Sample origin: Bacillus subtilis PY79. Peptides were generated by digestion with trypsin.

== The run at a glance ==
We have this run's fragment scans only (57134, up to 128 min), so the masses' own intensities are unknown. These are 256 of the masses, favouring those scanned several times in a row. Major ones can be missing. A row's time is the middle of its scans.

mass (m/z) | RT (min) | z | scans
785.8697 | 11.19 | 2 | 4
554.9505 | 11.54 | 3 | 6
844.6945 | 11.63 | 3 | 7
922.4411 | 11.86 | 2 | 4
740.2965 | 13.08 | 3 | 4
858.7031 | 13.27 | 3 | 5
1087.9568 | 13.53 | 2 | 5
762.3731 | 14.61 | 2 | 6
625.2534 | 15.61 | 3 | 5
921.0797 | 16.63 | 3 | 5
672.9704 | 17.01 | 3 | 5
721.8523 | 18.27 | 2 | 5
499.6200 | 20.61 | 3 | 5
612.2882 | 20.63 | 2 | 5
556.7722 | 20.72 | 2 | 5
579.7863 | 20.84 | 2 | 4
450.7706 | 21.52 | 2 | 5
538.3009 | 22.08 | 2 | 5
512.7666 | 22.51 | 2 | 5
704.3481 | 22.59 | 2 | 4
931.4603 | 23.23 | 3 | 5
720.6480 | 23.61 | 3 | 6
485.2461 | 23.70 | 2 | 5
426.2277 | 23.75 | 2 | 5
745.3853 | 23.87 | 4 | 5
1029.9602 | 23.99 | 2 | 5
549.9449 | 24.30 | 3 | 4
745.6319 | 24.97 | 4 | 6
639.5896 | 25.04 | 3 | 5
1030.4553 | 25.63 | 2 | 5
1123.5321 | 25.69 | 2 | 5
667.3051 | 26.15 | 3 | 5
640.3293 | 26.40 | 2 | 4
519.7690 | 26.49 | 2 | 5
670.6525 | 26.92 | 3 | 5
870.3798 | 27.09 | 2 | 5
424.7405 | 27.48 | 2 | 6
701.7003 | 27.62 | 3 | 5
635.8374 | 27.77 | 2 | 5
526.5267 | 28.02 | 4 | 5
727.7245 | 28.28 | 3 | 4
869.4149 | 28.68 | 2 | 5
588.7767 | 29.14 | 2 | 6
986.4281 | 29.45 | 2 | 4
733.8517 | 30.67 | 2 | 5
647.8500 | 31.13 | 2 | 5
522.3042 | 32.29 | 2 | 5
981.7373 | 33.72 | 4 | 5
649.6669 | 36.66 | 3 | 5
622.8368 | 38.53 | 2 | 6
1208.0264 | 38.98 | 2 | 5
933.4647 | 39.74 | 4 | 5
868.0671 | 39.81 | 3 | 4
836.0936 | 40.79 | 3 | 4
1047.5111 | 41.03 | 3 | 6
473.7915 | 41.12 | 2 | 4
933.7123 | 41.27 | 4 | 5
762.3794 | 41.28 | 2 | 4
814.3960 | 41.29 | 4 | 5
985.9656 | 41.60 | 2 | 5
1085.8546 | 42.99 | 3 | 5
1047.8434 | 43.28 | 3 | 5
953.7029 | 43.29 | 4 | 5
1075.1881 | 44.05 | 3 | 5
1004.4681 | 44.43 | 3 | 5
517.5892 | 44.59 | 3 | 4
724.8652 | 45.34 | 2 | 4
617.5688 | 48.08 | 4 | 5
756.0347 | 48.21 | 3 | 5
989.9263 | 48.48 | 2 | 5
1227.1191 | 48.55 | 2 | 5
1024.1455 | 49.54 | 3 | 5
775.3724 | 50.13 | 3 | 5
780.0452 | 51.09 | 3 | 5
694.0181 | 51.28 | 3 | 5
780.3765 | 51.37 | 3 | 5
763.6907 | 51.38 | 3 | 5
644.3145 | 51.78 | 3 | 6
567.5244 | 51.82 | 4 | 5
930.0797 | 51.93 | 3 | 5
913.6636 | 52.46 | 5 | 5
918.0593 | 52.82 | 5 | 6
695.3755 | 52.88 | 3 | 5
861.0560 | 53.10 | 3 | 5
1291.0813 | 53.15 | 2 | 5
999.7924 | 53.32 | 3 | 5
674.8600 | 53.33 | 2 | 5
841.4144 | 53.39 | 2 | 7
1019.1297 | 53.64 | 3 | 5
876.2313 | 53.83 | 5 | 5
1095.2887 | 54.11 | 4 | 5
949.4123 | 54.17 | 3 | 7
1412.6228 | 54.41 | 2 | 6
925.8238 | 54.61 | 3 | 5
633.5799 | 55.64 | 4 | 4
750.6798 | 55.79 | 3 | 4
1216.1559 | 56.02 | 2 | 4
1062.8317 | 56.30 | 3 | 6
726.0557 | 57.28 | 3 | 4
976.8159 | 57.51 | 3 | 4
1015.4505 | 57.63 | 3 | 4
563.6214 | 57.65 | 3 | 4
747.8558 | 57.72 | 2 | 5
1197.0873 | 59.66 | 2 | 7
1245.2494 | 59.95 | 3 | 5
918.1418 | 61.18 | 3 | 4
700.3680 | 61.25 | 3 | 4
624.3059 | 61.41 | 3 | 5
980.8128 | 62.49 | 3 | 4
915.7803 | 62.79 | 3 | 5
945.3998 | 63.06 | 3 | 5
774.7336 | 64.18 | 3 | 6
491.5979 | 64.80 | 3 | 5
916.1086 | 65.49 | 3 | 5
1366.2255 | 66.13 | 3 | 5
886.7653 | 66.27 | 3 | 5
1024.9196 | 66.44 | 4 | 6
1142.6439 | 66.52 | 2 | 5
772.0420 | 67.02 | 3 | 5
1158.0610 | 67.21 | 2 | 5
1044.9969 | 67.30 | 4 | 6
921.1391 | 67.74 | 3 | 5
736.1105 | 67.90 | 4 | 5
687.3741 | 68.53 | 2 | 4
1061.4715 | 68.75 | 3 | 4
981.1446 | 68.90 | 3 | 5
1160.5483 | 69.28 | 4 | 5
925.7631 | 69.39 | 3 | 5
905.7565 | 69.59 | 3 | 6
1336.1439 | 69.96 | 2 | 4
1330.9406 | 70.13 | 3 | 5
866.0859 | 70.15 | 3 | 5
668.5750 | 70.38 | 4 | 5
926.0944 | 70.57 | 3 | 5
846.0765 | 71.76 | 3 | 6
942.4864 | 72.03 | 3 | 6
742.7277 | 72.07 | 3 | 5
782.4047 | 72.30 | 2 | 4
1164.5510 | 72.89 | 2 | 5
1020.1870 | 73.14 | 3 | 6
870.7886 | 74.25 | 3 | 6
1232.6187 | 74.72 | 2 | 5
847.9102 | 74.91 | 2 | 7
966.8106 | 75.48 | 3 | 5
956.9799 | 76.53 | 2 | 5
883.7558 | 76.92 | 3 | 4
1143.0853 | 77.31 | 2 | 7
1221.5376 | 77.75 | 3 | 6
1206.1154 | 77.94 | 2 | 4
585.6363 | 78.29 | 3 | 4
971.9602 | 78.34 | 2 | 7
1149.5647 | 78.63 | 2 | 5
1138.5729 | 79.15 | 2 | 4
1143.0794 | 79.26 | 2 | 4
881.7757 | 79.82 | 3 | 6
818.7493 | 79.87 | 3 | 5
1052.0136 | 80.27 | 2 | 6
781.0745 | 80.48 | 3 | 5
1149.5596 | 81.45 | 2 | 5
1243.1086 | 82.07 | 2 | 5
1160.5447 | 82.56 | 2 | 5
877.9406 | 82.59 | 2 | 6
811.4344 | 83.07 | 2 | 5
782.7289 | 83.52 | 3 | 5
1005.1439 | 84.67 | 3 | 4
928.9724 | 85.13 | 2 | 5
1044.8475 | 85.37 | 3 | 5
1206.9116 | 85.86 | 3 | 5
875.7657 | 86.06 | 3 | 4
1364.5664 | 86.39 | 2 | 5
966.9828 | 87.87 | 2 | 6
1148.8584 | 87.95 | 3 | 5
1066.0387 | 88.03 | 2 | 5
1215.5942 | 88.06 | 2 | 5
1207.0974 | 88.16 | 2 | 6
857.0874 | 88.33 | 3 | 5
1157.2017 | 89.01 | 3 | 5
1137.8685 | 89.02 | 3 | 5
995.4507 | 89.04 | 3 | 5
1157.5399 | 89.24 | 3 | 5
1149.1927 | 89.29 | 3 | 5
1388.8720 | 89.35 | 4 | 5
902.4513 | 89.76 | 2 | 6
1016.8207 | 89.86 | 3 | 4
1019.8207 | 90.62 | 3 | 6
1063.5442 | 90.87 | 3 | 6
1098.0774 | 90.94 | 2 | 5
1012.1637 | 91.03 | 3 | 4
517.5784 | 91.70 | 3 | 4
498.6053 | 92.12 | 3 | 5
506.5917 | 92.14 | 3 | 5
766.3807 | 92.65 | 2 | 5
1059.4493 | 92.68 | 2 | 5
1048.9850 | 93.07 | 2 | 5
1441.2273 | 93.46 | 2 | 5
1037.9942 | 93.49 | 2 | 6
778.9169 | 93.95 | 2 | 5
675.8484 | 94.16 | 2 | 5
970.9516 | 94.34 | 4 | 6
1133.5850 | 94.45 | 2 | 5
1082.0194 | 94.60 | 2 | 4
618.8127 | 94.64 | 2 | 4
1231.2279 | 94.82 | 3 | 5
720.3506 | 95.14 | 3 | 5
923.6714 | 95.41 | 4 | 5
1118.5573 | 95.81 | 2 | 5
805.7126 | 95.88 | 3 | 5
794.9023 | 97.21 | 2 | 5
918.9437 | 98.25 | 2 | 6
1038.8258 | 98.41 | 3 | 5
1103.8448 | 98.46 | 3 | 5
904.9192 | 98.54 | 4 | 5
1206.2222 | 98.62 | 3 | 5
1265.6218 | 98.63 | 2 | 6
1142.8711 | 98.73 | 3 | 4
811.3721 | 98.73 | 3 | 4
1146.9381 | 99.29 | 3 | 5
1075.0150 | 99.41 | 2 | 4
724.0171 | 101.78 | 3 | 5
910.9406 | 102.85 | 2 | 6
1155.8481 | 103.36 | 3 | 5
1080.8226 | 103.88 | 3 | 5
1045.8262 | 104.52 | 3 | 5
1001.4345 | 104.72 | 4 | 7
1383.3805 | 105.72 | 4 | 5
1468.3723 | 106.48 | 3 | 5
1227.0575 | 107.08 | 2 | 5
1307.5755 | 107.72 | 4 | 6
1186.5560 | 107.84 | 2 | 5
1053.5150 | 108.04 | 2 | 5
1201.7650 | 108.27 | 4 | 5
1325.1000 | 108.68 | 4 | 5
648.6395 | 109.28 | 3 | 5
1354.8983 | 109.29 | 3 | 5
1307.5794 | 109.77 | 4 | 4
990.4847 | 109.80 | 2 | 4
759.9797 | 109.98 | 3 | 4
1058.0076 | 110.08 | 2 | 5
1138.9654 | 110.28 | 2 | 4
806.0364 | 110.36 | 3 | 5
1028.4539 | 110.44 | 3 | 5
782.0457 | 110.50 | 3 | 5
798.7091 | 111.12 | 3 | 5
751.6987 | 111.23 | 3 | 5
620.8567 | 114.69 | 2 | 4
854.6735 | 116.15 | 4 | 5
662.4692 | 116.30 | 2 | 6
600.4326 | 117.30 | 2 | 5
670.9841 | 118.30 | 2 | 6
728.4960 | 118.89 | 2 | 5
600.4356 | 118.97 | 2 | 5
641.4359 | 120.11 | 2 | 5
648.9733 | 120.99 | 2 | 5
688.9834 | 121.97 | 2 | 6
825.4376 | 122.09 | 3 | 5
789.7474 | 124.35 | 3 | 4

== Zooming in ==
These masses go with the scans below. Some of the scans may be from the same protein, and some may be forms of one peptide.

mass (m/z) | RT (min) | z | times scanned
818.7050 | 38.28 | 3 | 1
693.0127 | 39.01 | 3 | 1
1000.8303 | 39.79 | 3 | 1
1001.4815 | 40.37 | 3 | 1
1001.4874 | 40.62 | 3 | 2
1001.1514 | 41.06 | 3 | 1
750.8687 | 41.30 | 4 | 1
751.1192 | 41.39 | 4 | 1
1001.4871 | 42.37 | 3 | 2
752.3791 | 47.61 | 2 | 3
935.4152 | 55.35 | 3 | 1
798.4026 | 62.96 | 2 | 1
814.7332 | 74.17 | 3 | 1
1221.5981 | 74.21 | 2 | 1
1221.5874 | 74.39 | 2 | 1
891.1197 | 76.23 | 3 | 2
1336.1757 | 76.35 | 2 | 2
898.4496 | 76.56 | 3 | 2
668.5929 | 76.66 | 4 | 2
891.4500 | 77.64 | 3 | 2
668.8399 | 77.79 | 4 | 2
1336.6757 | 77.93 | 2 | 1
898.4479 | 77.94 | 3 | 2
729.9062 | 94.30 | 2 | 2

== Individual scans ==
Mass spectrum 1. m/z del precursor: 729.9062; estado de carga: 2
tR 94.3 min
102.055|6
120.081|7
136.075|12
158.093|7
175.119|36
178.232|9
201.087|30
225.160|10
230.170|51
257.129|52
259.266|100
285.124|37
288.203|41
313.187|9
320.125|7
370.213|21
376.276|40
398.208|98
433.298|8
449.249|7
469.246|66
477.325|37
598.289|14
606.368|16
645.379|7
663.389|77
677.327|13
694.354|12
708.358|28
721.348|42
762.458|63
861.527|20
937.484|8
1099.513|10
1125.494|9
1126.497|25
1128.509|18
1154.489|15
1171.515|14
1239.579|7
Candidate: no reliable match

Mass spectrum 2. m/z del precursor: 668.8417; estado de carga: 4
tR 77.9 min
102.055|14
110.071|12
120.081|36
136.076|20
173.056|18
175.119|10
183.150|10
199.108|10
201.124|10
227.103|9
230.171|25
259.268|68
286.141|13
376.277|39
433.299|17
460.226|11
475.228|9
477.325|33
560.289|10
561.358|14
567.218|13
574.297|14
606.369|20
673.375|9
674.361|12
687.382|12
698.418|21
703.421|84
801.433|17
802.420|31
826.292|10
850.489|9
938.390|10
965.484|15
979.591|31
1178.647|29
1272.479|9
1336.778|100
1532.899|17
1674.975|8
Candidate: [TMT6plex]-DN[Deamidated]TLQYQTEAADELFPETK[TMT6plex], probability 40%; alternatively [TMT6plex]-DNTLQYQTEAADELFPETK[TMT6plex] picked at isotope +1, probability 35%; alternatively [TMT6plex]-DNTLQ[Deamidated]YQTEAADELFPETK[TMT6plex], probability 15%
Protein: Uncharacterized membrane protein YndM (yndM, O31816)
Annotation (best match): y1 at 376.277; y2 at 477.325; y3 at 606.369; y4 at 703.421; y5 at 850.489; b2 at 460.226; b4 at 674.361; b5 at 802.420; b6 at 965.484; immonium E at 102.055; immonium F at 120.081; immonium Y at 136.076; whole tag at 230.171

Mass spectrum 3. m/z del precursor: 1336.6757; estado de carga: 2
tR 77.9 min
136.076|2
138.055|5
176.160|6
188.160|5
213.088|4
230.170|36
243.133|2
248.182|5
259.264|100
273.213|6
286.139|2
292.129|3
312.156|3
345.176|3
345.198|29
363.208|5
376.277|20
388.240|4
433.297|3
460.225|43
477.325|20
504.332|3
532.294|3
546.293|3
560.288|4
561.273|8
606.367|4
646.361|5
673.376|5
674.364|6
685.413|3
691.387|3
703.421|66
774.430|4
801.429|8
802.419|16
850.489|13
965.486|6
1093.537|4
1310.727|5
Candidate: [TMT6plex]-DN[Deamidated]TLQYQTEAADELFPETK[TMT6plex], probability 98%
Protein: Uncharacterized membrane protein YndM (yndM, O31816)
Annotation: y1 at 376.277; y2 at 477.325; y3 at 606.367; y4 at 703.421; y5 at 850.489; b1 at 345.198; b2 at 460.225; b3 at 561.273; b4 at 674.364; b5 at 802.419; b6 at 965.486; b7 at 1093.537; y4-H2O at 685.413; a4 at 646.361; internal EL at 243.133; internal QY at 292.129; immonium Y at 136.076; whole tag at 230.170

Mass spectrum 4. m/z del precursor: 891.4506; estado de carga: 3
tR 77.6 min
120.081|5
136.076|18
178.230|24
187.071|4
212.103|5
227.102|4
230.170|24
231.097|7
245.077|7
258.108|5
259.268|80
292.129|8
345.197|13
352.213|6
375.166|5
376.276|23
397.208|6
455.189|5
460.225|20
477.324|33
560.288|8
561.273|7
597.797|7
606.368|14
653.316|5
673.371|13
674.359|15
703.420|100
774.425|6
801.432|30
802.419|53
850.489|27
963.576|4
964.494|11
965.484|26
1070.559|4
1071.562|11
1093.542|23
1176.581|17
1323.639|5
Same neutral mass as scan 3, in a different charge state and at about the same time. Recurring here: that scan's b5, b6, b7, y1, y2, y3, y4 and y5.
Candidate: [TMT6plex]-DN[Deamidated]TLQYQTEAADELFPETK[TMT6plex], probability 98%
Protein: Uncharacterized membrane protein YndM (yndM, O31816)
Annotation: y1 at 376.276; y2 at 477.324; y3 at 606.368; y4 at 703.420; y4(2+) at 352.213; y5 at 850.489; y6 at 963.576; b1 at 345.197; b2 at 460.225; b3 at 561.273; b4 at 674.359; b5 at 802.419; b6 at 965.484; b7 at 1093.542; b9 at 1323.639; b8-H2O at 1176.581; a5 at 774.425; internal AD at 187.071; internal PE at 227.102; internal TE at 231.097; internal DE at 245.077; internal AAD at 258.108; internal QY at 292.129; immonium F at 120.081; immonium Y at 136.076; whole tag at 230.170

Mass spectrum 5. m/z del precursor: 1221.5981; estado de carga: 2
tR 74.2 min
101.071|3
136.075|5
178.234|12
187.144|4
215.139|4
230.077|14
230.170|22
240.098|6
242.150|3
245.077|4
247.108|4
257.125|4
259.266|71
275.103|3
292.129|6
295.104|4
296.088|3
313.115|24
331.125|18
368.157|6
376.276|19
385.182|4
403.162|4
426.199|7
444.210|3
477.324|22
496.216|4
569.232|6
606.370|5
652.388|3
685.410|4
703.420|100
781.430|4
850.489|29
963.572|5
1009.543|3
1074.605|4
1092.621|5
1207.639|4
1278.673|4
Compared with scan 4, the neutral mass is about 230.15 Da lighter. The peaks in common include scan 4's y1, y2, y3, y4, y5 and y6. Shifted by that mass: that scan's b2 to 230.077, b3 to 331.125, b4 to 444.210.
Candidate: DNTLQYQTEAADELFPETK[TMT6plex], probability 99%
Protein: Uncharacterized membrane protein YndM (yndM, O31816)
Annotation: y1 at 376.276; y2 at 477.324; y3 at 606.370; y4 at 703.420; y5 at 850.489; y6 at 963.572; y7 at 1092.621; y8 at 1207.639; y9 at 1278.673; b2 at 230.077; b3 at 331.125; b4 at 444.210; y4-H2O at 685.410; y7-H2O at 1074.605; b3-H2O at 313.115; b4-H2O at 426.199; internal TL-CO at 187.144; internal TL at 215.139; internal LQ at 242.150; internal DE at 245.077; internal QY at 292.129; immonium Q at 101.071; immonium Y at 136.075; whole tag at 230.170

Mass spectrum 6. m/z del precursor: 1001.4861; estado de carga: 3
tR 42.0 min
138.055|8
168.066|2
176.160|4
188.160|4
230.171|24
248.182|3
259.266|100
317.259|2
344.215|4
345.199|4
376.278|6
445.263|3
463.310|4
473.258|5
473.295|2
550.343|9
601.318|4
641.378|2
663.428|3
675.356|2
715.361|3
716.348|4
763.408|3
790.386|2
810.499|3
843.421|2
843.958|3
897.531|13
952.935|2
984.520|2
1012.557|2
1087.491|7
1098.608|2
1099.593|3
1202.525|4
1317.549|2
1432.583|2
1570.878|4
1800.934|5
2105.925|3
Candidate: [TMT6plex]-NEQNQEDN[Deamidated]N[Deamidated]DK[TMT6plex]DSNSFISSK[TMT6plex], probability 85%; alternatively [TMT6plex]-NEQNQEDN[Deamidated]NDK[TMT6plex]DSN[Deamidated]SFISSK[TMT6plex], probability 10%
Too few site-determining ions to place the modification firmly.
Protein: Spore coat protein B (cotB, P07789)
Annotation (best match): y1 at 376.278; y2 at 463.310; y3 at 550.343; y4 at 663.428; y5 at 810.499; y6 at 897.531; y8 at 1098.608; y12 at 1800.934; b1 at 344.215; b2 at 473.258; b3 at 601.318; b4 at 715.361; b5 at 843.421; b7 at 1087.491; b8 at 1202.525; b9 at 1317.549; b10 at 1432.583; b12(2+) at 952.935; b14 at 2105.925; a2 at 445.263; internal DK[TMT6plex]DS at 675.356; whole tag at 230.171

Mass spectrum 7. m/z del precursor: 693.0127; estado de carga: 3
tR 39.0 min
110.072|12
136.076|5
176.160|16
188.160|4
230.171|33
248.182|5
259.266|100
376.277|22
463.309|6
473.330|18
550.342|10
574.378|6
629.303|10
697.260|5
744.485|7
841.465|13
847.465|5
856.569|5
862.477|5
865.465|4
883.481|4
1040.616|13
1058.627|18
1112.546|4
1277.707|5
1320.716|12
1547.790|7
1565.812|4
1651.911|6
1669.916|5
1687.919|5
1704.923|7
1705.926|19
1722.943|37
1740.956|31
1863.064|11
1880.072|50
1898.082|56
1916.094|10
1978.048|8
Candidate: [TMT6plex]-S[Phospho]LK[TMT6plex]SS[Phospho]DYQSSK[TMT6plex], probability 55%; alternatively [TMT6plex]-SLK[TMT6plex]S[Phospho]SDY[Phospho]QSSK[TMT6plex], probability 10%; alternatively [TMT6plex]-S[Phospho]LK[TMT6plex]SSDY[Phospho]QSSK[TMT6plex], probability 5%
Too few site-determining ions to place the modification firmly.
Protein: Spore coat protein B (cotB, P07789), if the peptide is right
Annotation (best match): y1 at 376.277; y2 at 463.309; y3 at 550.342; y5 at 841.465; y8-H3PO4 at 1112.546; b4-H3PO4 at 856.569; immonium Y at 136.076; whole tag at 230.171

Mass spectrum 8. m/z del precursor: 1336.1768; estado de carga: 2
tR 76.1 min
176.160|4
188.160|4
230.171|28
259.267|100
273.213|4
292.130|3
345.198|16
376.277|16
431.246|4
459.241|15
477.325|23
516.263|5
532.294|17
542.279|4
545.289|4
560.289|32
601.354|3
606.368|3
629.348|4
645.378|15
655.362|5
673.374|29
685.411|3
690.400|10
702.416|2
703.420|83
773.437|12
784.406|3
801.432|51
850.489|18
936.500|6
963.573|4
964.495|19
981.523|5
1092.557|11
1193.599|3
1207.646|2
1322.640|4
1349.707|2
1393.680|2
Compared with scan 5, the neutral mass is about 229.16 Da heavier. The peaks in common include scan 5's y1, y2, y3, y4, y5, y6 and y8. Shifted by that mass: that scan's b2 to 459.241, b3 to 560.289, b4 to 673.374.
Candidate: [TMT6plex]-DNTLQYQTEAADELFPETK[TMT6plex], probability 99%
Protein: Uncharacterized membrane protein YndM (yndM, O31816)
Annotation: y1 at 376.277; y2 at 477.325; y3 at 606.368; y4 at 703.420; y5 at 850.489; y6 at 963.573; y8 at 1207.646; y10 at 1349.707; b1 at 345.198; b2 at 459.241; b3 at 560.289; b4 at 673.374; b5 at 801.432; b6 at 964.495; b7 at 1092.557; b8 at 1193.599; b9 at 1322.640; b10 at 1393.680; y4-H2O at 685.411; b3-H2O at 542.279; b4-H2O at 655.362; b5-NH3 at 784.406; a2 at 431.246; a3 at 532.294; a4 at 645.378; a5 at 773.437; a6 at 936.500; internal QY at 292.130; whole tag at 230.171

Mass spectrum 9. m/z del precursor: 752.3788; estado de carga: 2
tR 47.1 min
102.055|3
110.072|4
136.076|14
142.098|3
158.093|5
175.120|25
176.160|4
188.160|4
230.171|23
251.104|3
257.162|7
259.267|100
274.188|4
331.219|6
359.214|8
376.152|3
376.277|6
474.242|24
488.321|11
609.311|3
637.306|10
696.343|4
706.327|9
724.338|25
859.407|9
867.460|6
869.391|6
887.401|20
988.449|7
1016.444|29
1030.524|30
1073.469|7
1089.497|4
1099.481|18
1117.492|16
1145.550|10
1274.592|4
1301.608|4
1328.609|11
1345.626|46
Candidate: [TMT6plex]-EDYSYETIVR, probability 99%
Protein: Spore coat protein B (cotB, P07789)
Annotation: y1 at 175.120; y2 at 274.188; y4 at 488.321; y7 at 867.460; y8 at 1030.524; y9 at 1145.550; b1 at 359.214; b2 at 474.242; b3 at 637.306; b4 at 724.338; b5 at 887.401; b6 at 1016.444; b7 at 1117.492; y1-NH3 at 158.093; y2-NH3 at 257.162; b4-H2O at 706.327; b5-H2O at 869.391; b7-H2O at 1099.481; a1 at 331.219; a3 at 609.311; a4 at 696.343; a5 at 859.407; a6 at 988.449; a7 at 1089.497; internal YS at 251.104; immonium E at 102.055; immonium Y at 136.076; whole tag at 230.171

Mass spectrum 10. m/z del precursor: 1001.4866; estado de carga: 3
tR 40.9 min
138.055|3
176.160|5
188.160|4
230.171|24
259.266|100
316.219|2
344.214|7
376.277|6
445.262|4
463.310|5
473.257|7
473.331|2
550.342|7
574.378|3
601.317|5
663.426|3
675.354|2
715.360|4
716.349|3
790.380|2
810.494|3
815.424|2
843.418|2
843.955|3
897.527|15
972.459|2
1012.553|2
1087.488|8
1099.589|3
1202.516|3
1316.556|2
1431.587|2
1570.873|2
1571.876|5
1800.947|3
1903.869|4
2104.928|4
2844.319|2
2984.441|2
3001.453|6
The same precursor as scan 6. A modification may sit on another residue here, which would move the fragments between the two sites. Recurring here: scan 6's b8, y1, y2, y3, y4, y5, y6 and y12.
Candidate: [TMT6plex]-NEQNQEDN[Deamidated]NDK[TMT6plex]DSN[Deamidated]SFISSK[TMT6plex], probability 98%
Protein: Spore coat protein B (cotB, P07789)
Annotation: y1 at 376.277; y2 at 463.310; y3 at 550.342; y4 at 663.426; y5 at 810.494; y6 at 897.527; y7 at 1012.553; y8 at 1099.589; y10 at 1571.876; y11(2+) at 843.955; y12 at 1800.947; b1 at 344.214; b2 at 473.257; b3 at 601.317; b4 at 715.360; b5 at 843.418; b6 at 972.459; b7 at 1087.488; b8 at 1202.516; b9 at 1316.556; b10 at 1431.587; b12 at 1903.869; a1 at 316.219; a2 at 445.262; a5 at 815.424; internal DK[TMT6plex]DS at 675.354; whole tag at 230.171

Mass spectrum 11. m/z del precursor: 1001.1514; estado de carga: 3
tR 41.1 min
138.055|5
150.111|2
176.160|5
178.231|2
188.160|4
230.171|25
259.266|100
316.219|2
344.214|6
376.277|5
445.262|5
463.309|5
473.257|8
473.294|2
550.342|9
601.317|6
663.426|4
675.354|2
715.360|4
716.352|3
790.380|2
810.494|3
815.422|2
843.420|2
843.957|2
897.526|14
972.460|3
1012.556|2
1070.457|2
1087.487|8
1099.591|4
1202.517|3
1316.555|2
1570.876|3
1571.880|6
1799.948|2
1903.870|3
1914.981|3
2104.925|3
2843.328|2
Against scan 6, this peptide measures about 1.00 Da lighter. Recurring here: scan 6's b5, b7, y1, y2, y3, y4, y5 and y6.
Candidate: [TMT6plex]-NEQNQEDNNDK[TMT6plex]DSN[Deamidated]SFISSK[TMT6plex], probability 80%; alternatively [TMT6plex]-NEQNQEDN[Deamidated]NDK[TMT6plex]DSNSFISSK[TMT6plex], probability 15%
Too few site-determining ions to place the modification firmly.
Protein: Spore coat protein B (cotB, P07789)
Annotation (best match): y1 at 376.277; y2 at 463.309; y3 at 550.342; y4 at 663.426; y5 at 810.494; y6 at 897.526; y7 at 1012.556; y8 at 1099.591; y10 at 1571.880; y11(2+) at 843.957; y13 at 1914.981; b1 at 344.214; b2 at 473.257; b3 at 601.317; b4 at 715.360; b5 at 843.420; b6 at 972.460; b7 at 1087.487; b7-NH3 at 1070.457; a1 at 316.219; a2 at 445.262; a5 at 815.422; internal DK[TMT6plex]DS at 675.354; whole tag at 230.171

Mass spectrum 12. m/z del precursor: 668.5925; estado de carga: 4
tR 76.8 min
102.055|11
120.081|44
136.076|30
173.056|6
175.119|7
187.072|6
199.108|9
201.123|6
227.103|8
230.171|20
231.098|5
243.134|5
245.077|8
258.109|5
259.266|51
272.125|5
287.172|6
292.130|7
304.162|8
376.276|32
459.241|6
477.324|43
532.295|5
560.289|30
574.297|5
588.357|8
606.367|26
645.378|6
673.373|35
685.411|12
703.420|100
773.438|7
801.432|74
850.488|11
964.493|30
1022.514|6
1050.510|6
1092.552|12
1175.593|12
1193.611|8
Same neutral mass as scan 8, in a different charge state. Recurring here: that scan's b6, b7, b8, y1, y2, y3, y4 and y5.
Candidate: [TMT6plex]-DNTLQYQTEAADELFPETK[TMT6plex], probability 99%
Protein: Uncharacterized membrane protein YndM (yndM, O31816)
Annotation: y1 at 376.276; y2 at 477.324; y3 at 606.367; y4 at 703.420; y5 at 850.488; b2 at 459.241; b3 at 560.289; b4 at 673.373; b5 at 801.432; b6 at 964.493; b7 at 1092.552; b8 at 1193.611; y3-H2O at 588.357; y4-H2O at 685.411; b8-H2O at 1175.593; a3 at 532.295; a4 at 645.378; a5 at 773.438; internal AD at 187.072; internal PE-CO at 199.108; internal PE at 227.103; internal TE at 231.098; internal EL at 243.134; internal DE at 245.077; internal AAD at 258.109; internal EAA at 272.125; internal QY at 292.130; immonium E at 102.055; immonium F at 120.081; immonium Y at 136.076; whole tag at 230.171

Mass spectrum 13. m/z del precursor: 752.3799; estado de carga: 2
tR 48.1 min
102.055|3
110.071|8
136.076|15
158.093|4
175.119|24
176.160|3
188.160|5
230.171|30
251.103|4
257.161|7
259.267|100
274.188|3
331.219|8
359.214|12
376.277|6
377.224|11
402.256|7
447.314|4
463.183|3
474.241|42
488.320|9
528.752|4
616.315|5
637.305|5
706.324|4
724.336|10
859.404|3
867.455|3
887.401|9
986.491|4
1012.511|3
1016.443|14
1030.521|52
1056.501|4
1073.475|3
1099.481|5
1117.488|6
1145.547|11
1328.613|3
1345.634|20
Same precursor as scan 9. Shared peaks include scan 9's b6, b7, y1, y2, y4, y7, y8 and y9.
Candidate: [TMT6plex]-EDYSYETIVR, probability 99%
Protein: Spore coat protein B (cotB, P07789)
Annotation: y1 at 175.119; y2 at 274.188; y4 at 488.320; y7 at 867.455; y8 at 1030.521; y9 at 1145.547; b1 at 359.214; b2 at 474.241; b3 at 637.305; b4 at 724.336; b5 at 887.401; b6 at 1016.443; b7 at 1117.488; y1-NH3 at 158.093; y2-NH3 at 257.161; y8-H2O at 1012.511; b4-H2O at 706.324; b7-H2O at 1099.481; a1 at 331.219; a5 at 859.404; internal YS at 251.103; immonium E at 102.055; immonium Y at 136.076; whole tag at 230.171

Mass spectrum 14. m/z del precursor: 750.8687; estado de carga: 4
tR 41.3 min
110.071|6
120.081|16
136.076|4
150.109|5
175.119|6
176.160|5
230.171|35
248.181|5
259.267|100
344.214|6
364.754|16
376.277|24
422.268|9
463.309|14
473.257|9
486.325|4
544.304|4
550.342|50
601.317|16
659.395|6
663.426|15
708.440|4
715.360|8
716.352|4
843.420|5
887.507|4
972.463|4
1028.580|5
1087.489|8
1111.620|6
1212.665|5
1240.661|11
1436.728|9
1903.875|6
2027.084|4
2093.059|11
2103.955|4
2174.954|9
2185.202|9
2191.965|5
Relative to scan 6, the neutral mass is about 1.99 Da lighter. Recurring here: that scan's b3, b4, b5, b7, y1, y2, y3 and y4. Moved by the same mass: scan 6's b14 to 2103.955.
Candidate: [TMT6plex]-NEQNQEDNNDK[TMT6plex]DSNSFISSK[TMT6plex], probability 90%
Protein: Spore coat protein B (cotB, P07789)
Annotation: y1 at 376.277; y2 at 463.309; y3 at 550.342; y4 at 663.426; b1 at 344.214; b2 at 473.257; b3 at 601.317; b4 at 715.360; b5 at 843.420; b6 at 972.463; b7 at 1087.489; b14 at 2103.955; immonium F at 120.081; whole tag at 230.171

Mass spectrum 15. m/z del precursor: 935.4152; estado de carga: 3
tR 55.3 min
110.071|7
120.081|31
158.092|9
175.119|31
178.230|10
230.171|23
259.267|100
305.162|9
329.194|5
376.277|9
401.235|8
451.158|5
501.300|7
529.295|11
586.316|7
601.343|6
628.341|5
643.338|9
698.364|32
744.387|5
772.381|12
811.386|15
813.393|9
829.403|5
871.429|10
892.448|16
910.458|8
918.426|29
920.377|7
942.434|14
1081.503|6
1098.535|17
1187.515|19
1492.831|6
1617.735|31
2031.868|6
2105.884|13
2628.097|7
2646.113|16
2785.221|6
Candidate: [TMT6plex]-GNQGGEGNEDFAGEDREDAFSAFR, probability 99%
Protein: Uncharacterized peptidase YtmA (ytmA, O34493)
Annotation: y1 at 175.119; y6 at 698.364; y7 at 813.393; y8 at 942.434; y9 at 1098.535; y14 at 1617.735; b2 at 401.235; b3 at 529.295; b4 at 586.316; b5 at 643.338; b6 at 772.381; b7 at 829.403; b10 at 1187.515; y1-NH3 at 158.092; y2-NH3 at 305.162; y9-NH3 at 1081.503; b7-H2O at 811.386; a3 at 501.300; a6 at 744.387; immonium F at 120.081; whole tag at 230.171

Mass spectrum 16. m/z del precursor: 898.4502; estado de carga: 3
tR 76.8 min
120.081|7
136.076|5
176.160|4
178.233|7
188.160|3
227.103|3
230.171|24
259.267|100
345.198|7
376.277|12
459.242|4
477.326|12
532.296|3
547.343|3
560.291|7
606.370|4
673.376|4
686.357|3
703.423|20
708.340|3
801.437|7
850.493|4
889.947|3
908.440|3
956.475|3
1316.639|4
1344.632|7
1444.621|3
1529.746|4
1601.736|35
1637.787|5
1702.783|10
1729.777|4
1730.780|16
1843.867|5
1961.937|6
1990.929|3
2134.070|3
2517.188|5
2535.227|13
Against scan 12, this peptide measures about 21.99 Da heavier. The peaks in common include that scan's b3, b4, b5, y1, y2, y3, y4 and y5.
Candidate: [TMT6plex]-DNTLQYQTEAADELFPETK[TMT6plex] with a sodium ion in place of a proton (+21.982 Da); the site is not settled, probability 90%
Protein: Uncharacterized membrane protein YndM (yndM, O31816)
Annotation: y1 at 376.277; y2 at 477.326; y3 at 606.370; y4 at 703.423; y5 at 850.493; y16 at 2134.070; b1 at 345.198; b2 at 459.242; b3 at 560.291; b4 at 673.376; b5 at 801.437; b9 at 1344.632; b12 at 1601.736; b13 at 1730.780; b14 at 1843.867; b15 at 1990.929; a3 at 532.296; a9 at 1316.639; a13 at 1702.783; internal PE at 227.103; immonium F at 120.081; immonium Y at 136.076; whole tag at 230.171

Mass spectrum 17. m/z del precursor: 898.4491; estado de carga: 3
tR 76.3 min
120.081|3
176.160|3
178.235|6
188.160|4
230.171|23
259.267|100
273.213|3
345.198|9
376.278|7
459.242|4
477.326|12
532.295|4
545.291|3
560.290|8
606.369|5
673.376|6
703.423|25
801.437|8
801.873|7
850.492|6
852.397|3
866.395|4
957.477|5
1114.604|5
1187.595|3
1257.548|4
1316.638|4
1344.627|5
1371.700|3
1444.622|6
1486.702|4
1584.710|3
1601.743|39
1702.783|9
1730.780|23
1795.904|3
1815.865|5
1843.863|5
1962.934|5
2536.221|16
Same precursor as scan 16. Recurring here: that scan's b12, b13, b14, y1, y2, y3, y4 and y5.
Candidate: [TMT6plex]-DNTLQYQTEAADELFPETK[TMT6plex] and a sodium ion in place of a proton (+21.982 Da), position not fixed by the fragments, probability 90%
Protein: Uncharacterized membrane protein YndM (yndM, O31816)
Annotation: y1 at 376.278; y2 at 477.326; y3 at 606.369; y4 at 703.423; y5 at 850.492; b1 at 345.198; b2 at 459.242; b3 at 560.290; b4 at 673.376; b5 at 801.437; b9 at 1344.627; b11 at 1486.702; b12 at 1601.743; b13 at 1730.780; b14 at 1843.863; b12-NH3 at 1584.710; a3 at 532.295; a9 at 1316.638; a13 at 1702.783; a14 at 1815.865; immonium F at 120.081; whole tag at 230.171

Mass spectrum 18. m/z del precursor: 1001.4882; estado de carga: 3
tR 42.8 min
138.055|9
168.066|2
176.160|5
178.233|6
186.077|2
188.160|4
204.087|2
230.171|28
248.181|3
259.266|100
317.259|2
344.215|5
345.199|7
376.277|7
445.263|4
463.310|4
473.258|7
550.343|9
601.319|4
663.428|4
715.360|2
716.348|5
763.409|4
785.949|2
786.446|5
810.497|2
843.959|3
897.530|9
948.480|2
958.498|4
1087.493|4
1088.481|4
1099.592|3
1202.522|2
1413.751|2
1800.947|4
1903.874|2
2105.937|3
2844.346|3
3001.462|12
Same precursor as scan 10, but 2 min later. Recurring here: that scan's y2, y3, y4, y5, y6, y8, y11(2+) and y12.
Candidate: [TMT6plex]-NEQNQEDN[Deamidated]NDK[TMT6plex]DSN[Deamidated]SFISSK[TMT6plex], probability 75%; alternatively [TMT6plex]-NEQN[Deamidated]QEDNNDK[TMT6plex]DSN[Deamidated]SFISSK[TMT6plex], probability 20%
Too few site-determining ions to place the modification firmly.
Protein: Spore coat protein B (cotB, P07789)
Annotation (best match): y1 at 376.277; y2 at 463.310; y3 at 550.343; y4 at 663.428; y5 at 810.497; y6 at 897.530; y8 at 1099.592; y10(2+) at 786.446; y11(2+) at 843.959; y12 at 1800.947; y13(2+) at 958.498; b1 at 344.215; b2 at 473.258; b3 at 601.319; b4 at 715.360; b7 at 1087.493; b8 at 1202.522; b12 at 1903.874; b14 at 2105.937; b15-NH3(2+) at 1088.481; a2 at 445.263; whole tag at 230.171

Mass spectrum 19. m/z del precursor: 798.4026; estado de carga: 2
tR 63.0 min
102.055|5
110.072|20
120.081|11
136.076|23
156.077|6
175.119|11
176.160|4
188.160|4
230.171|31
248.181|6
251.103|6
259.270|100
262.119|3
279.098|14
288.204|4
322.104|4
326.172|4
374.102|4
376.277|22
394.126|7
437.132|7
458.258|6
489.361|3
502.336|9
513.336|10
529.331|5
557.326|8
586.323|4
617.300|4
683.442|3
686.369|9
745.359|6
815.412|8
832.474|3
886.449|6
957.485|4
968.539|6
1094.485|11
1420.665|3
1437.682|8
Candidate: [TMT6plex]-EEEQFSDLLTR, probability 90%
Protein: Glutamate synthase [NADPH] large chain (gltA, P39812)
Annotation: y1 at 175.119; y4 at 502.336; b3 at 617.300; b4 at 745.359; b7 at 1094.485; immonium E at 102.055; immonium F at 120.081; whole tag at 230.171

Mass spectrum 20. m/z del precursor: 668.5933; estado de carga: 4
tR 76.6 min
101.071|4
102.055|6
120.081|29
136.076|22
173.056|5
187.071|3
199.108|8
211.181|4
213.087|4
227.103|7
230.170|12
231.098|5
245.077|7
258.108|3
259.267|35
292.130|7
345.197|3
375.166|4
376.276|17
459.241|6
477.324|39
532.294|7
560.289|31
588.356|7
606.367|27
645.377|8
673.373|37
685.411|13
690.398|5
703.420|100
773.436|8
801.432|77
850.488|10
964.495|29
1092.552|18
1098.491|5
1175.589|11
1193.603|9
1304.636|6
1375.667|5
Same precursor as scan 12 and at about the same time. Shared peaks include that scan's b6, b7, b8, y1, y2, y3, y4 and y5.
Candidate: [TMT6plex]-DNTLQYQTEAADELFPETK[TMT6plex], probability 99%
Protein: Uncharacterized membrane protein YndM (yndM, O31816)
Annotation: y1 at 376.276; y2 at 477.324; y3 at 606.367; y4 at 703.420; y5 at 850.488; b1 at 345.197; b2 at 459.241; b3 at 560.289; b4 at 673.373; b5 at 801.432; b6 at 964.495; b7 at 1092.552; b8 at 1193.603; y3-H2O at 588.356; y4-H2O at 685.411; b8-H2O at 1175.589; b9-H2O at 1304.636; b10-H2O at 1375.667; a3 at 532.294; a4 at 645.377; a5 at 773.436; internal AD at 187.071; internal PE-CO at 199.108; internal TE-H2O at 213.087; internal PE at 227.103; internal TE at 231.098; internal DE at 245.077; internal AAD at 258.108; internal QY at 292.130; immonium Q at 101.071; immonium E at 102.055; immonium F at 120.081; immonium Y at 136.076; whole tag at 230.170

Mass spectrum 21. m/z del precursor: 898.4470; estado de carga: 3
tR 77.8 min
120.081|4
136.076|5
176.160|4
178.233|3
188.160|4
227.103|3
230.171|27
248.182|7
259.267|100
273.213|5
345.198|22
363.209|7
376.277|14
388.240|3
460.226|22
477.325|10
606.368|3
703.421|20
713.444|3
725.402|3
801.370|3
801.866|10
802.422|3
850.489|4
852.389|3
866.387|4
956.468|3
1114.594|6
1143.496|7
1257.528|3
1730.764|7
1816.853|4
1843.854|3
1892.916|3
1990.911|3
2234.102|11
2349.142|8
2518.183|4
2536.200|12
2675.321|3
Candidate: [TMT6plex]-DNTLQYQTEAADELFPETK[TMT6plex] + a sodium ion in place of a proton (+21.982 Da) (site open), probability 40%
Protein: Uncharacterized membrane protein YndM (yndM, O31816), if the peptide is right
Annotation: y1 at 376.277; y2 at 477.325; y3 at 606.368; y4 at 703.421; y5 at 850.489; y14 at 1892.916; y18 at 2349.142; b1 at 345.198; b13 at 1730.764; b14 at 1843.854; b15 at 1990.911; immonium F at 120.081; immonium Y at 136.076; whole tag at 230.171

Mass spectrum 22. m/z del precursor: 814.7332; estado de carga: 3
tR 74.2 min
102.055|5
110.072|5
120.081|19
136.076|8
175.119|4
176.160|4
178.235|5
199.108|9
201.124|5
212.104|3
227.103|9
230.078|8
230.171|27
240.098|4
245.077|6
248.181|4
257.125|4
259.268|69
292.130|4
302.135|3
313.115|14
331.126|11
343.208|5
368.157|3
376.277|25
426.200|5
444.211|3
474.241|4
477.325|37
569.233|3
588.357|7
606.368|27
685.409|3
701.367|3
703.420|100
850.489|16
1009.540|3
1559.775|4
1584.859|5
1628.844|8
The same neutral mass as scan 5, at another charge and at about the same time. The peaks in common include that scan's b2, b3, b4, y1, y2, y3, y4 and y5.
Candidate: DNTLQYQTEAADELFPETK[TMT6plex], probability 90%
Protein: Uncharacterized membrane protein YndM (yndM, O31816)
Annotation: y1 at 376.277; y2 at 477.325; y3 at 606.368; y4 at 703.420; y5 at 850.489; b2 at 230.078; b3 at 331.126; b4 at 444.211; y3-H2O at 588.357; y4-H2O at 685.409; y4-H2O(2+) at 343.208; b3-H2O at 313.115; b4-H2O at 426.200; internal PE-CO at 199.108; internal PE at 227.103; internal DE at 245.077; internal QY at 292.130; internal TEA at 302.135; immonium E at 102.055; immonium F at 120.081; immonium Y at 136.076; whole tag at 230.171

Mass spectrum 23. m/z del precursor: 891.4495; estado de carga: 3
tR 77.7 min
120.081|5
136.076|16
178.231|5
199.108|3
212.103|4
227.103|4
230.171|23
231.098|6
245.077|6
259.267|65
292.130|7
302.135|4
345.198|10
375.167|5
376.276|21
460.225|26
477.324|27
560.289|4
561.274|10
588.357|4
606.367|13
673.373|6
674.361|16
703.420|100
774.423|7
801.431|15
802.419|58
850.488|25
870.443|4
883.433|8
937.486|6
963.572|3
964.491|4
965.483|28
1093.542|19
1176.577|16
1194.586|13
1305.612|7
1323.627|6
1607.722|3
The same precursor as scan 4 and at about the same time. The peaks in common include scan 4's b7, b9, y1, y2, y3, y4, y5 and y6.
Candidate: [TMT6plex]-DN[Deamidated]TLQYQTEAADELFPETK[TMT6plex], probability 98%
Protein: Uncharacterized membrane protein YndM (yndM, O31816)
Annotation: y1 at 376.276; y2 at 477.324; y3 at 606.367; y4 at 703.420; y5 at 850.488; y6 at 963.572; b1 at 345.198; b2 at 460.225; b3 at 561.274; b4 at 674.361; b5 at 802.419; b6 at 965.483; b7 at 1093.542; b8 at 1194.586; b9 at 1323.627; y3-H2O at 588.357; b8-H2O at 1176.577; b9-H2O at 1305.612; a5 at 774.423; a6 at 937.486; internal PE-CO at 199.108; internal PE at 227.103; internal TE at 231.098; internal DE at 245.077; internal QY at 292.130; internal TEA at 302.135; immonium F at 120.081; immonium Y at 136.076; whole tag at 230.171

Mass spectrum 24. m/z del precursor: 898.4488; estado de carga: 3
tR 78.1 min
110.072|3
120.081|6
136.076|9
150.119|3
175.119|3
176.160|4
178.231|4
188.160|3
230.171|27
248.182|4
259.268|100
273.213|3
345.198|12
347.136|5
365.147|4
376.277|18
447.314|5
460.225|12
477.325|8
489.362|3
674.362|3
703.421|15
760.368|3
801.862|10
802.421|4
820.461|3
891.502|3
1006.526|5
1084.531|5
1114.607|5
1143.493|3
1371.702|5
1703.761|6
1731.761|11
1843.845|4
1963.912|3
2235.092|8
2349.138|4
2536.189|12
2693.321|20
Candidate: [TMT6plex]-DNTLQYQTEAADELFPETK[TMT6plex] with a sodium ion in place of a proton (+21.982 Da); the site is not settled, probability 40%
Protein: Uncharacterized membrane protein YndM (yndM, O31816), if the peptide is right
Annotation: y1 at 376.277; y2 at 477.325; y4 at 703.421; y10 at 1371.702; y17 at 2235.092; y18 at 2349.138; b1 at 345.198; b14 at 1843.845; immonium F at 120.081; immonium Y at 136.076; whole tag at 230.171

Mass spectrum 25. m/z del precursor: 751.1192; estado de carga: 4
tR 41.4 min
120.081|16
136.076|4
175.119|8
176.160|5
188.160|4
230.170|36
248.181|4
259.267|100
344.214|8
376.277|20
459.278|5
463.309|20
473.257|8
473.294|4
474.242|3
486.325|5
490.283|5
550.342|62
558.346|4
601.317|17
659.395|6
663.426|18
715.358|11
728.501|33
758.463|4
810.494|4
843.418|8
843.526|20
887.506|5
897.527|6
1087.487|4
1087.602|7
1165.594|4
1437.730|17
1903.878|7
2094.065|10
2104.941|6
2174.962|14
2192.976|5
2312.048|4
Candidate: [TMT6plex]-NEQNQEDNN[Deamidated]DK[TMT6plex]DSNSFISSK[TMT6plex], probability 40%; alternatively [TMT6plex]-NEQNQEDN[Deamidated]NDK[TMT6plex]DSNSFISSK[TMT6plex], probability 35%; alternatively [TMT6plex]-NEQNQEDNNDK[TMT6plex]DSN[Deamidated]SFISSK[TMT6plex], probability 20%
Too few site-determining ions to place the modification firmly.
Protein: Spore coat protein B (cotB, P07789)
Annotation (best match): y1 at 376.277; y2 at 463.309; y3 at 550.342; y4 at 663.426; y5 at 810.494; y6 at 897.527; b1 at 344.214; b2 at 473.257; b3 at 601.317; b4 at 715.358; b5 at 843.418; b7 at 1087.487; b12 at 1903.878; b14 at 2104.941; b15-NH3 at 2174.962; internal DK[TMT6plex] at 473.294; immonium F at 120.081; whole tag at 230.170

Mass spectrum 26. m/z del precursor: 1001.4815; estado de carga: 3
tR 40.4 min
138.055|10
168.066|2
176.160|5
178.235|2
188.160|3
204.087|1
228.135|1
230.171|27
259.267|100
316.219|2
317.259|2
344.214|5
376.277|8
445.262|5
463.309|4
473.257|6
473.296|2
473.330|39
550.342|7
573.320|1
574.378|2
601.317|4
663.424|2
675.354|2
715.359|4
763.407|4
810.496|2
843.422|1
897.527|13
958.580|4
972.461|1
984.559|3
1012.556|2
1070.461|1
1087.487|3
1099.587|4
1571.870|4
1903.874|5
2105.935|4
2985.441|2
The same precursor as scan 6, but 2 min earlier. A modification may sit on another residue here, which would move the fragments between the two sites. Recurring here: scan 6's b7, b14, y1, y2, y3, y4, y5 and y6.
Candidate: [TMT6plex]-NEQNQEDN[Deamidated]NDK[TMT6plex]DSN[Deamidated]SFISSK[TMT6plex], probability 50%; alternatively [TMT6plex]-NEQNQEDNN[Deamidated]DK[TMT6plex]DSN[Deamidated]SFISSK[TMT6plex], probability 45%
Too few site-determining ions to place the modification firmly.
Protein: Spore coat protein B (cotB, P07789)
Annotation (best match): y1 at 376.277; y2 at 463.309; y3 at 550.342; y4 at 663.424; y5 at 810.496; y6 at 897.527; y7 at 1012.556; y8 at 1099.587; y10 at 1571.870; b1 at 344.214; b2 at 473.257; b3 at 601.317; b4 at 715.359; b5 at 843.422; b6 at 972.461; b7 at 1087.487; b12 at 1903.874; b14 at 2105.935; b7-NH3 at 1070.461; a1 at 316.219; a2 at 445.262; a3 at 573.320; internal DK[TMT6plex]DS at 675.354; whole tag at 230.171

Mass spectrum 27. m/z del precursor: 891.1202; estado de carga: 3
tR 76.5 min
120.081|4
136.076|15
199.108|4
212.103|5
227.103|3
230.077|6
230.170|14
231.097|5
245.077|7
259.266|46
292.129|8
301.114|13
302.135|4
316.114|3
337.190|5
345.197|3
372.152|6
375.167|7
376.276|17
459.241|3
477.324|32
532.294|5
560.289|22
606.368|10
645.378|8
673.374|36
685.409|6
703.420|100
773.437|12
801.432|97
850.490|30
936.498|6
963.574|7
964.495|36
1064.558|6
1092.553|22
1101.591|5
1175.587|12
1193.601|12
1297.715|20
The same neutral mass as scan 8, at another charge and at about the same time. The peaks in common include that scan's b7, b8, y1, y2, y3, y4, y5 and y6.
Candidate: [TMT6plex]-DNTLQYQTEAADELFPETK[TMT6plex], probability 99%
Protein: Uncharacterized membrane protein YndM (yndM, O31816)
Annotation: y1 at 376.276; y2 at 477.324; y3 at 606.368; y4 at 703.420; y5 at 850.490; y6 at 963.574; b1 at 345.197; b2 at 459.241; b3 at 560.289; b4 at 673.374; b5 at 801.432; b6 at 964.495; b7 at 1092.553; b8 at 1193.601; y4-H2O at 685.409; b8-H2O at 1175.587; a3 at 532.294; a4 at 645.378; a5 at 773.437; a6 at 936.498; a7 at 1064.558; internal PE-CO at 199.108; internal PE at 227.103; internal TE at 231.097; internal DE at 245.077; internal QY at 292.129; internal TEA at 302.135; internal ADE at 316.114; immonium F at 120.081; immonium Y at 136.076; whole tag at 230.170

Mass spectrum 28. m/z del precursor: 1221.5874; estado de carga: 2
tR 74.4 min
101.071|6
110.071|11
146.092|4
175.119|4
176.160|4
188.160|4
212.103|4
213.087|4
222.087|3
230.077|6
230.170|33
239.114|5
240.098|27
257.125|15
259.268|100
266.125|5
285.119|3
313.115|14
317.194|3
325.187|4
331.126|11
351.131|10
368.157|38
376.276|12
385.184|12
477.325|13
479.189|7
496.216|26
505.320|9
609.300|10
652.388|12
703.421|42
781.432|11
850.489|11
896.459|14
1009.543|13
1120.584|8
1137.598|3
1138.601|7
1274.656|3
Same neutral mass as scan 22, at another charge and at about the same time. The peaks in common include scan 22's b2, b3, y1, y2, y4 and y5.
Candidate: DNTLQYQTEAADELFPETK[TMT6plex], probability 75%
Protein: Uncharacterized membrane protein YndM (yndM, O31816), if the peptide is right
Annotation: y1 at 376.276; y2 at 477.325; y4 at 703.421; y5 at 850.489; b2 at 230.077; b3 at 331.126; b3-H2O at 313.115; immonium Q at 101.071; whole tag at 230.170

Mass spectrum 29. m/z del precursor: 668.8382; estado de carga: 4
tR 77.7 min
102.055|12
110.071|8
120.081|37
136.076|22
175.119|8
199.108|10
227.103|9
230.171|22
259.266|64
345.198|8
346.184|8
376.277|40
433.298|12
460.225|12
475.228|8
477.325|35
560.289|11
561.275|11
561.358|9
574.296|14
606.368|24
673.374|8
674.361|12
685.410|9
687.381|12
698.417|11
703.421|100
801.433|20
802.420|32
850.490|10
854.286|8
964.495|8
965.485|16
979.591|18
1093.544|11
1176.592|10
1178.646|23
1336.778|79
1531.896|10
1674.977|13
The same neutral mass as scan 23, at another charge and at about the same time. Recurring here: scan 23's b5, b6, b7, y1, y2, y3, y4 and y5.
Candidate: [TMT6plex]-DN[Deamidated]TLQYQTEAADELFPETK[TMT6plex], probability 95%
Protein: Uncharacterized membrane protein YndM (yndM, O31816)
Annotation: y1 at 376.277; y2 at 477.325; y3 at 606.368; y4 at 703.421; y5 at 850.490; b1 at 345.198; b2 at 460.225; b3 at 561.275; b4 at 674.361; b5 at 802.420; b6 at 965.485; b7 at 1093.544; y4-H2O at 685.410; internal PE-CO at 199.108; internal PE at 227.103; immonium E at 102.055; immonium F at 120.081; immonium Y at 136.076; whole tag at 230.171

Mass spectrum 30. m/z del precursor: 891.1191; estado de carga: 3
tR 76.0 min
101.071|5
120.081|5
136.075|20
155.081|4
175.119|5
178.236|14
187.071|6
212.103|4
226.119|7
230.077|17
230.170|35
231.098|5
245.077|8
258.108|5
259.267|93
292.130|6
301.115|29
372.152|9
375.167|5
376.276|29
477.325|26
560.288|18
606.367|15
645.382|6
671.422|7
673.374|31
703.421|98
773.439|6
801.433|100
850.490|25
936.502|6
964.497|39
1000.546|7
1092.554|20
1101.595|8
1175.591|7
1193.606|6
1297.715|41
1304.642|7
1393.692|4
The same precursor as scan 27. Recurring here: that scan's b6, b7, b8, y1, y2, y3, y4 and y5.
Candidate: [TMT6plex]-DNTLQYQTEAADELFPETK[TMT6plex], probability 99%
Protein: Uncharacterized membrane protein YndM (yndM, O31816)
Annotation: y1 at 376.276; y2 at 477.325; y3 at 606.367; y4 at 703.421; y5 at 850.490; b3 at 560.288; b4 at 673.374; b5 at 801.433; b6 at 964.497; b7 at 1092.554; b8 at 1193.606; b10 at 1393.692; b8-H2O at 1175.591; b9-H2O at 1304.642; a4 at 645.382; a5 at 773.439; a6 at 936.502; internal AD at 187.071; internal TE at 231.098; internal DE at 245.077; internal AAD at 258.108; internal QY at 292.130; immonium Q at 101.071; immonium F at 120.081; immonium Y at 136.075; whole tag at 230.170

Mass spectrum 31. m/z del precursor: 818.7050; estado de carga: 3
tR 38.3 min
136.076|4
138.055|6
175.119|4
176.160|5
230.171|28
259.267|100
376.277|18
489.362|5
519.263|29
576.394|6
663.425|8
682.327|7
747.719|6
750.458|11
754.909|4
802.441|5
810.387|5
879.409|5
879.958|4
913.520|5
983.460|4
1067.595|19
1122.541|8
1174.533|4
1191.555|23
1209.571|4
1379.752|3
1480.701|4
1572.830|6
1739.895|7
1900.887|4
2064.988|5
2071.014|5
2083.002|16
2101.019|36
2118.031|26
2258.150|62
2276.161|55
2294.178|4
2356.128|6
Candidate: [TMT6plex]-SSDYQS[Phospho]SRS[Phospho]PGYSSSIK[TMT6plex], probability 90%; alternatively [TMT6plex]-SSDYQSS[Phospho]RS[Phospho]PGYSSSIK[TMT6plex], probability 10%
Too few site-determining ions to place the modification firmly.
Protein: Spore coat protein B (cotB, P07789)
Annotation (best match): y1 at 376.277; y2 at 489.362; y3 at 576.394; y4 at 663.425; y5 at 750.458; y6 at 913.520; y8 at 1067.595; b3 at 519.263; b4 at 682.327; b5 at 810.387; y11-H3PO4 at 1379.752; b6-H3PO4 at 879.409; b8-H3PO4 at 1122.541; immonium Y at 136.076; whole tag at 230.171

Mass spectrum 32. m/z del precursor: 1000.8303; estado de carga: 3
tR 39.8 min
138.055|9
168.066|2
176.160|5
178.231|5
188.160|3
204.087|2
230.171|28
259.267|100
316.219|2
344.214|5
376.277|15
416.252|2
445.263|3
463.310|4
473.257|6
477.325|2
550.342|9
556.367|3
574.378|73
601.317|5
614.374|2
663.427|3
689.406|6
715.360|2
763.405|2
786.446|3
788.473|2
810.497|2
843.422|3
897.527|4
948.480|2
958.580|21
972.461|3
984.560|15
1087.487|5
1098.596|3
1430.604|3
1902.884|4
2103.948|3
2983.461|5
The same neutral mass as scan 14, at another charge, but 2 min earlier. The peaks in common include that scan's b5, b6, b7, b14, y1, y2, y3 and y4.
Candidate: [TMT6plex]-NEQNQEDNNDK[TMT6plex]DSNSFISSK[TMT6plex], probability 99%
Protein: Spore coat protein B (cotB, P07789)
Annotation: y1 at 376.277; y2 at 463.310; y3 at 550.342; y4 at 663.427; y5 at 810.497; y6 at 897.527; y8 at 1098.596; b1 at 344.214; b2 at 473.257; b3 at 601.317; b4 at 715.360; b5 at 843.422; b6 at 972.461; b7 at 1087.487; b10 at 1430.604; b12 at 1902.884; b14 at 2103.948; a1 at 316.219; a2 at 445.263; whole tag at 230.171

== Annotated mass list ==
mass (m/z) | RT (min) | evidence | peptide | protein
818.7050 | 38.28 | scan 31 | [TMT6plex]-SSDYQS[Phospho]SRS[Phospho]PGYSSSIK[TMT6plex] (site uncertain) | cotB
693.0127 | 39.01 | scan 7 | [TMT6plex]-S[Phospho]LK[TMT6plex]SS[Phospho]DYQSSK[TMT6plex] (uncertain) | cotB, if the peptide is right
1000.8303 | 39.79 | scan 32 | [TMT6plex]-NEQNQEDNNDK[TMT6plex]DSNSFISSK[TMT6plex] | cotB
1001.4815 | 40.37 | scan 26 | [TMT6plex]-NEQNQEDN[Deamidated]NDK[TMT6plex]DSN[Deamidated]SFISSK[TMT6plex] (site uncertain) | cotB
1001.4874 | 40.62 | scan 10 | [TMT6plex]-NEQNQEDN[Deamidated]NDK[TMT6plex]DSN[Deamidated]SFISSK[TMT6plex] | cotB
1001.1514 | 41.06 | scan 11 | [TMT6plex]-NEQNQEDNNDK[TMT6plex]DSN[Deamidated]SFISSK[TMT6plex] (site uncertain) | cotB
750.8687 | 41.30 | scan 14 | [TMT6plex]-NEQNQEDNNDK[TMT6plex]DSNSFISSK[TMT6plex] | cotB
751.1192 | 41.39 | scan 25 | [TMT6plex]-NEQNQEDNN[Deamidated]DK[TMT6plex]DSNSFISSK[TMT6plex] (site uncertain) | cotB
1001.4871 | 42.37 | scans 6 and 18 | [TMT6plex]-NEQNQEDN[Deamidated]N[Deamidated]DK[TMT6plex]DSNSFISSK[TMT6plex] (site uncertain) | cotB
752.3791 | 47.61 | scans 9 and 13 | [TMT6plex]-EDYSYETIVR | cotB
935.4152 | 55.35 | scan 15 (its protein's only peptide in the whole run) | [TMT6plex]-GNQGGEGNEDFAGEDREDAFSAFR | ytmA (rests on one peptide)
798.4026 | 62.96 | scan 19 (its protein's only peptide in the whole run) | [TMT6plex]-EEEQFSDLLTR | gltA (rests on one peptide)
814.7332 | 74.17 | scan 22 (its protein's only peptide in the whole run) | DNTLQYQTEAADELFPETK[TMT6plex] | yndM (rests on one peptide)
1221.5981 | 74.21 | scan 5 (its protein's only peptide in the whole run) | DNTLQYQTEAADELFPETK[TMT6plex] | yndM (rests on one peptide)
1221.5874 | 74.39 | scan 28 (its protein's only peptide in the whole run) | DNTLQYQTEAADELFPETK[TMT6plex] (uncertain) | yndM, if the peptide is right (rests on one peptide)
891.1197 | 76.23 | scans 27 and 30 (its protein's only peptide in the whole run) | [TMT6plex]-DNTLQYQTEAADELFPETK[TMT6plex] | yndM (rests on one peptide)
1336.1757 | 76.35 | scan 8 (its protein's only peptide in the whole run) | [TMT6plex]-DNTLQYQTEAADELFPETK[TMT6plex] | yndM (rests on one peptide)
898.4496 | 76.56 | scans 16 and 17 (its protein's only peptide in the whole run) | [TMT6plex]-DNTLQYQTEAADELFPETK[TMT6plex] + a sodium ion in place of a proton (+21.982 Da) (site open) | yndM (rests on one peptide)
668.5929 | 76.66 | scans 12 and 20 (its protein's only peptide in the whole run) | [TMT6plex]-DNTLQYQTEAADELFPETK[TMT6plex] | yndM (rests on one peptide)
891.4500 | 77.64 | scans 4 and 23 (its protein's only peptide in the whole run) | [TMT6plex]-DN[Deamidated]TLQYQTEAADELFPETK[TMT6plex] | yndM (rests on one peptide)
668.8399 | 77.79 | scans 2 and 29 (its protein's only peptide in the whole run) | [TMT6plex]-DN[Deamidated]TLQYQTEAADELFPETK[TMT6plex] | yndM (rests on one peptide)
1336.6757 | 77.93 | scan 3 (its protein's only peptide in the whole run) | [TMT6plex]-DN[Deamidated]TLQYQTEAADELFPETK[TMT6plex] | yndM (rests on one peptide)
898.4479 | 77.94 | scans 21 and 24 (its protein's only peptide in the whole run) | [TMT6plex]-DNTLQYQTEAADELFPETK[TMT6plex] plus a sodium ion in place of a proton (+21.982 Da), site not determined (only a guess) | yndM, if the peptide is right (rests on one peptide)
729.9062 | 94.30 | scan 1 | not assigned | -

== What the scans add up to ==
- Scans 6, 9, 10, 11, 13, 14, 18, 25, 26, 31 and 32: 3 peptides of Spore coat protein B (cotB, P07789). These scans cover residues 236-255, 338-354 and 361-370 of its 380 residues. Scan 7 may belong here too.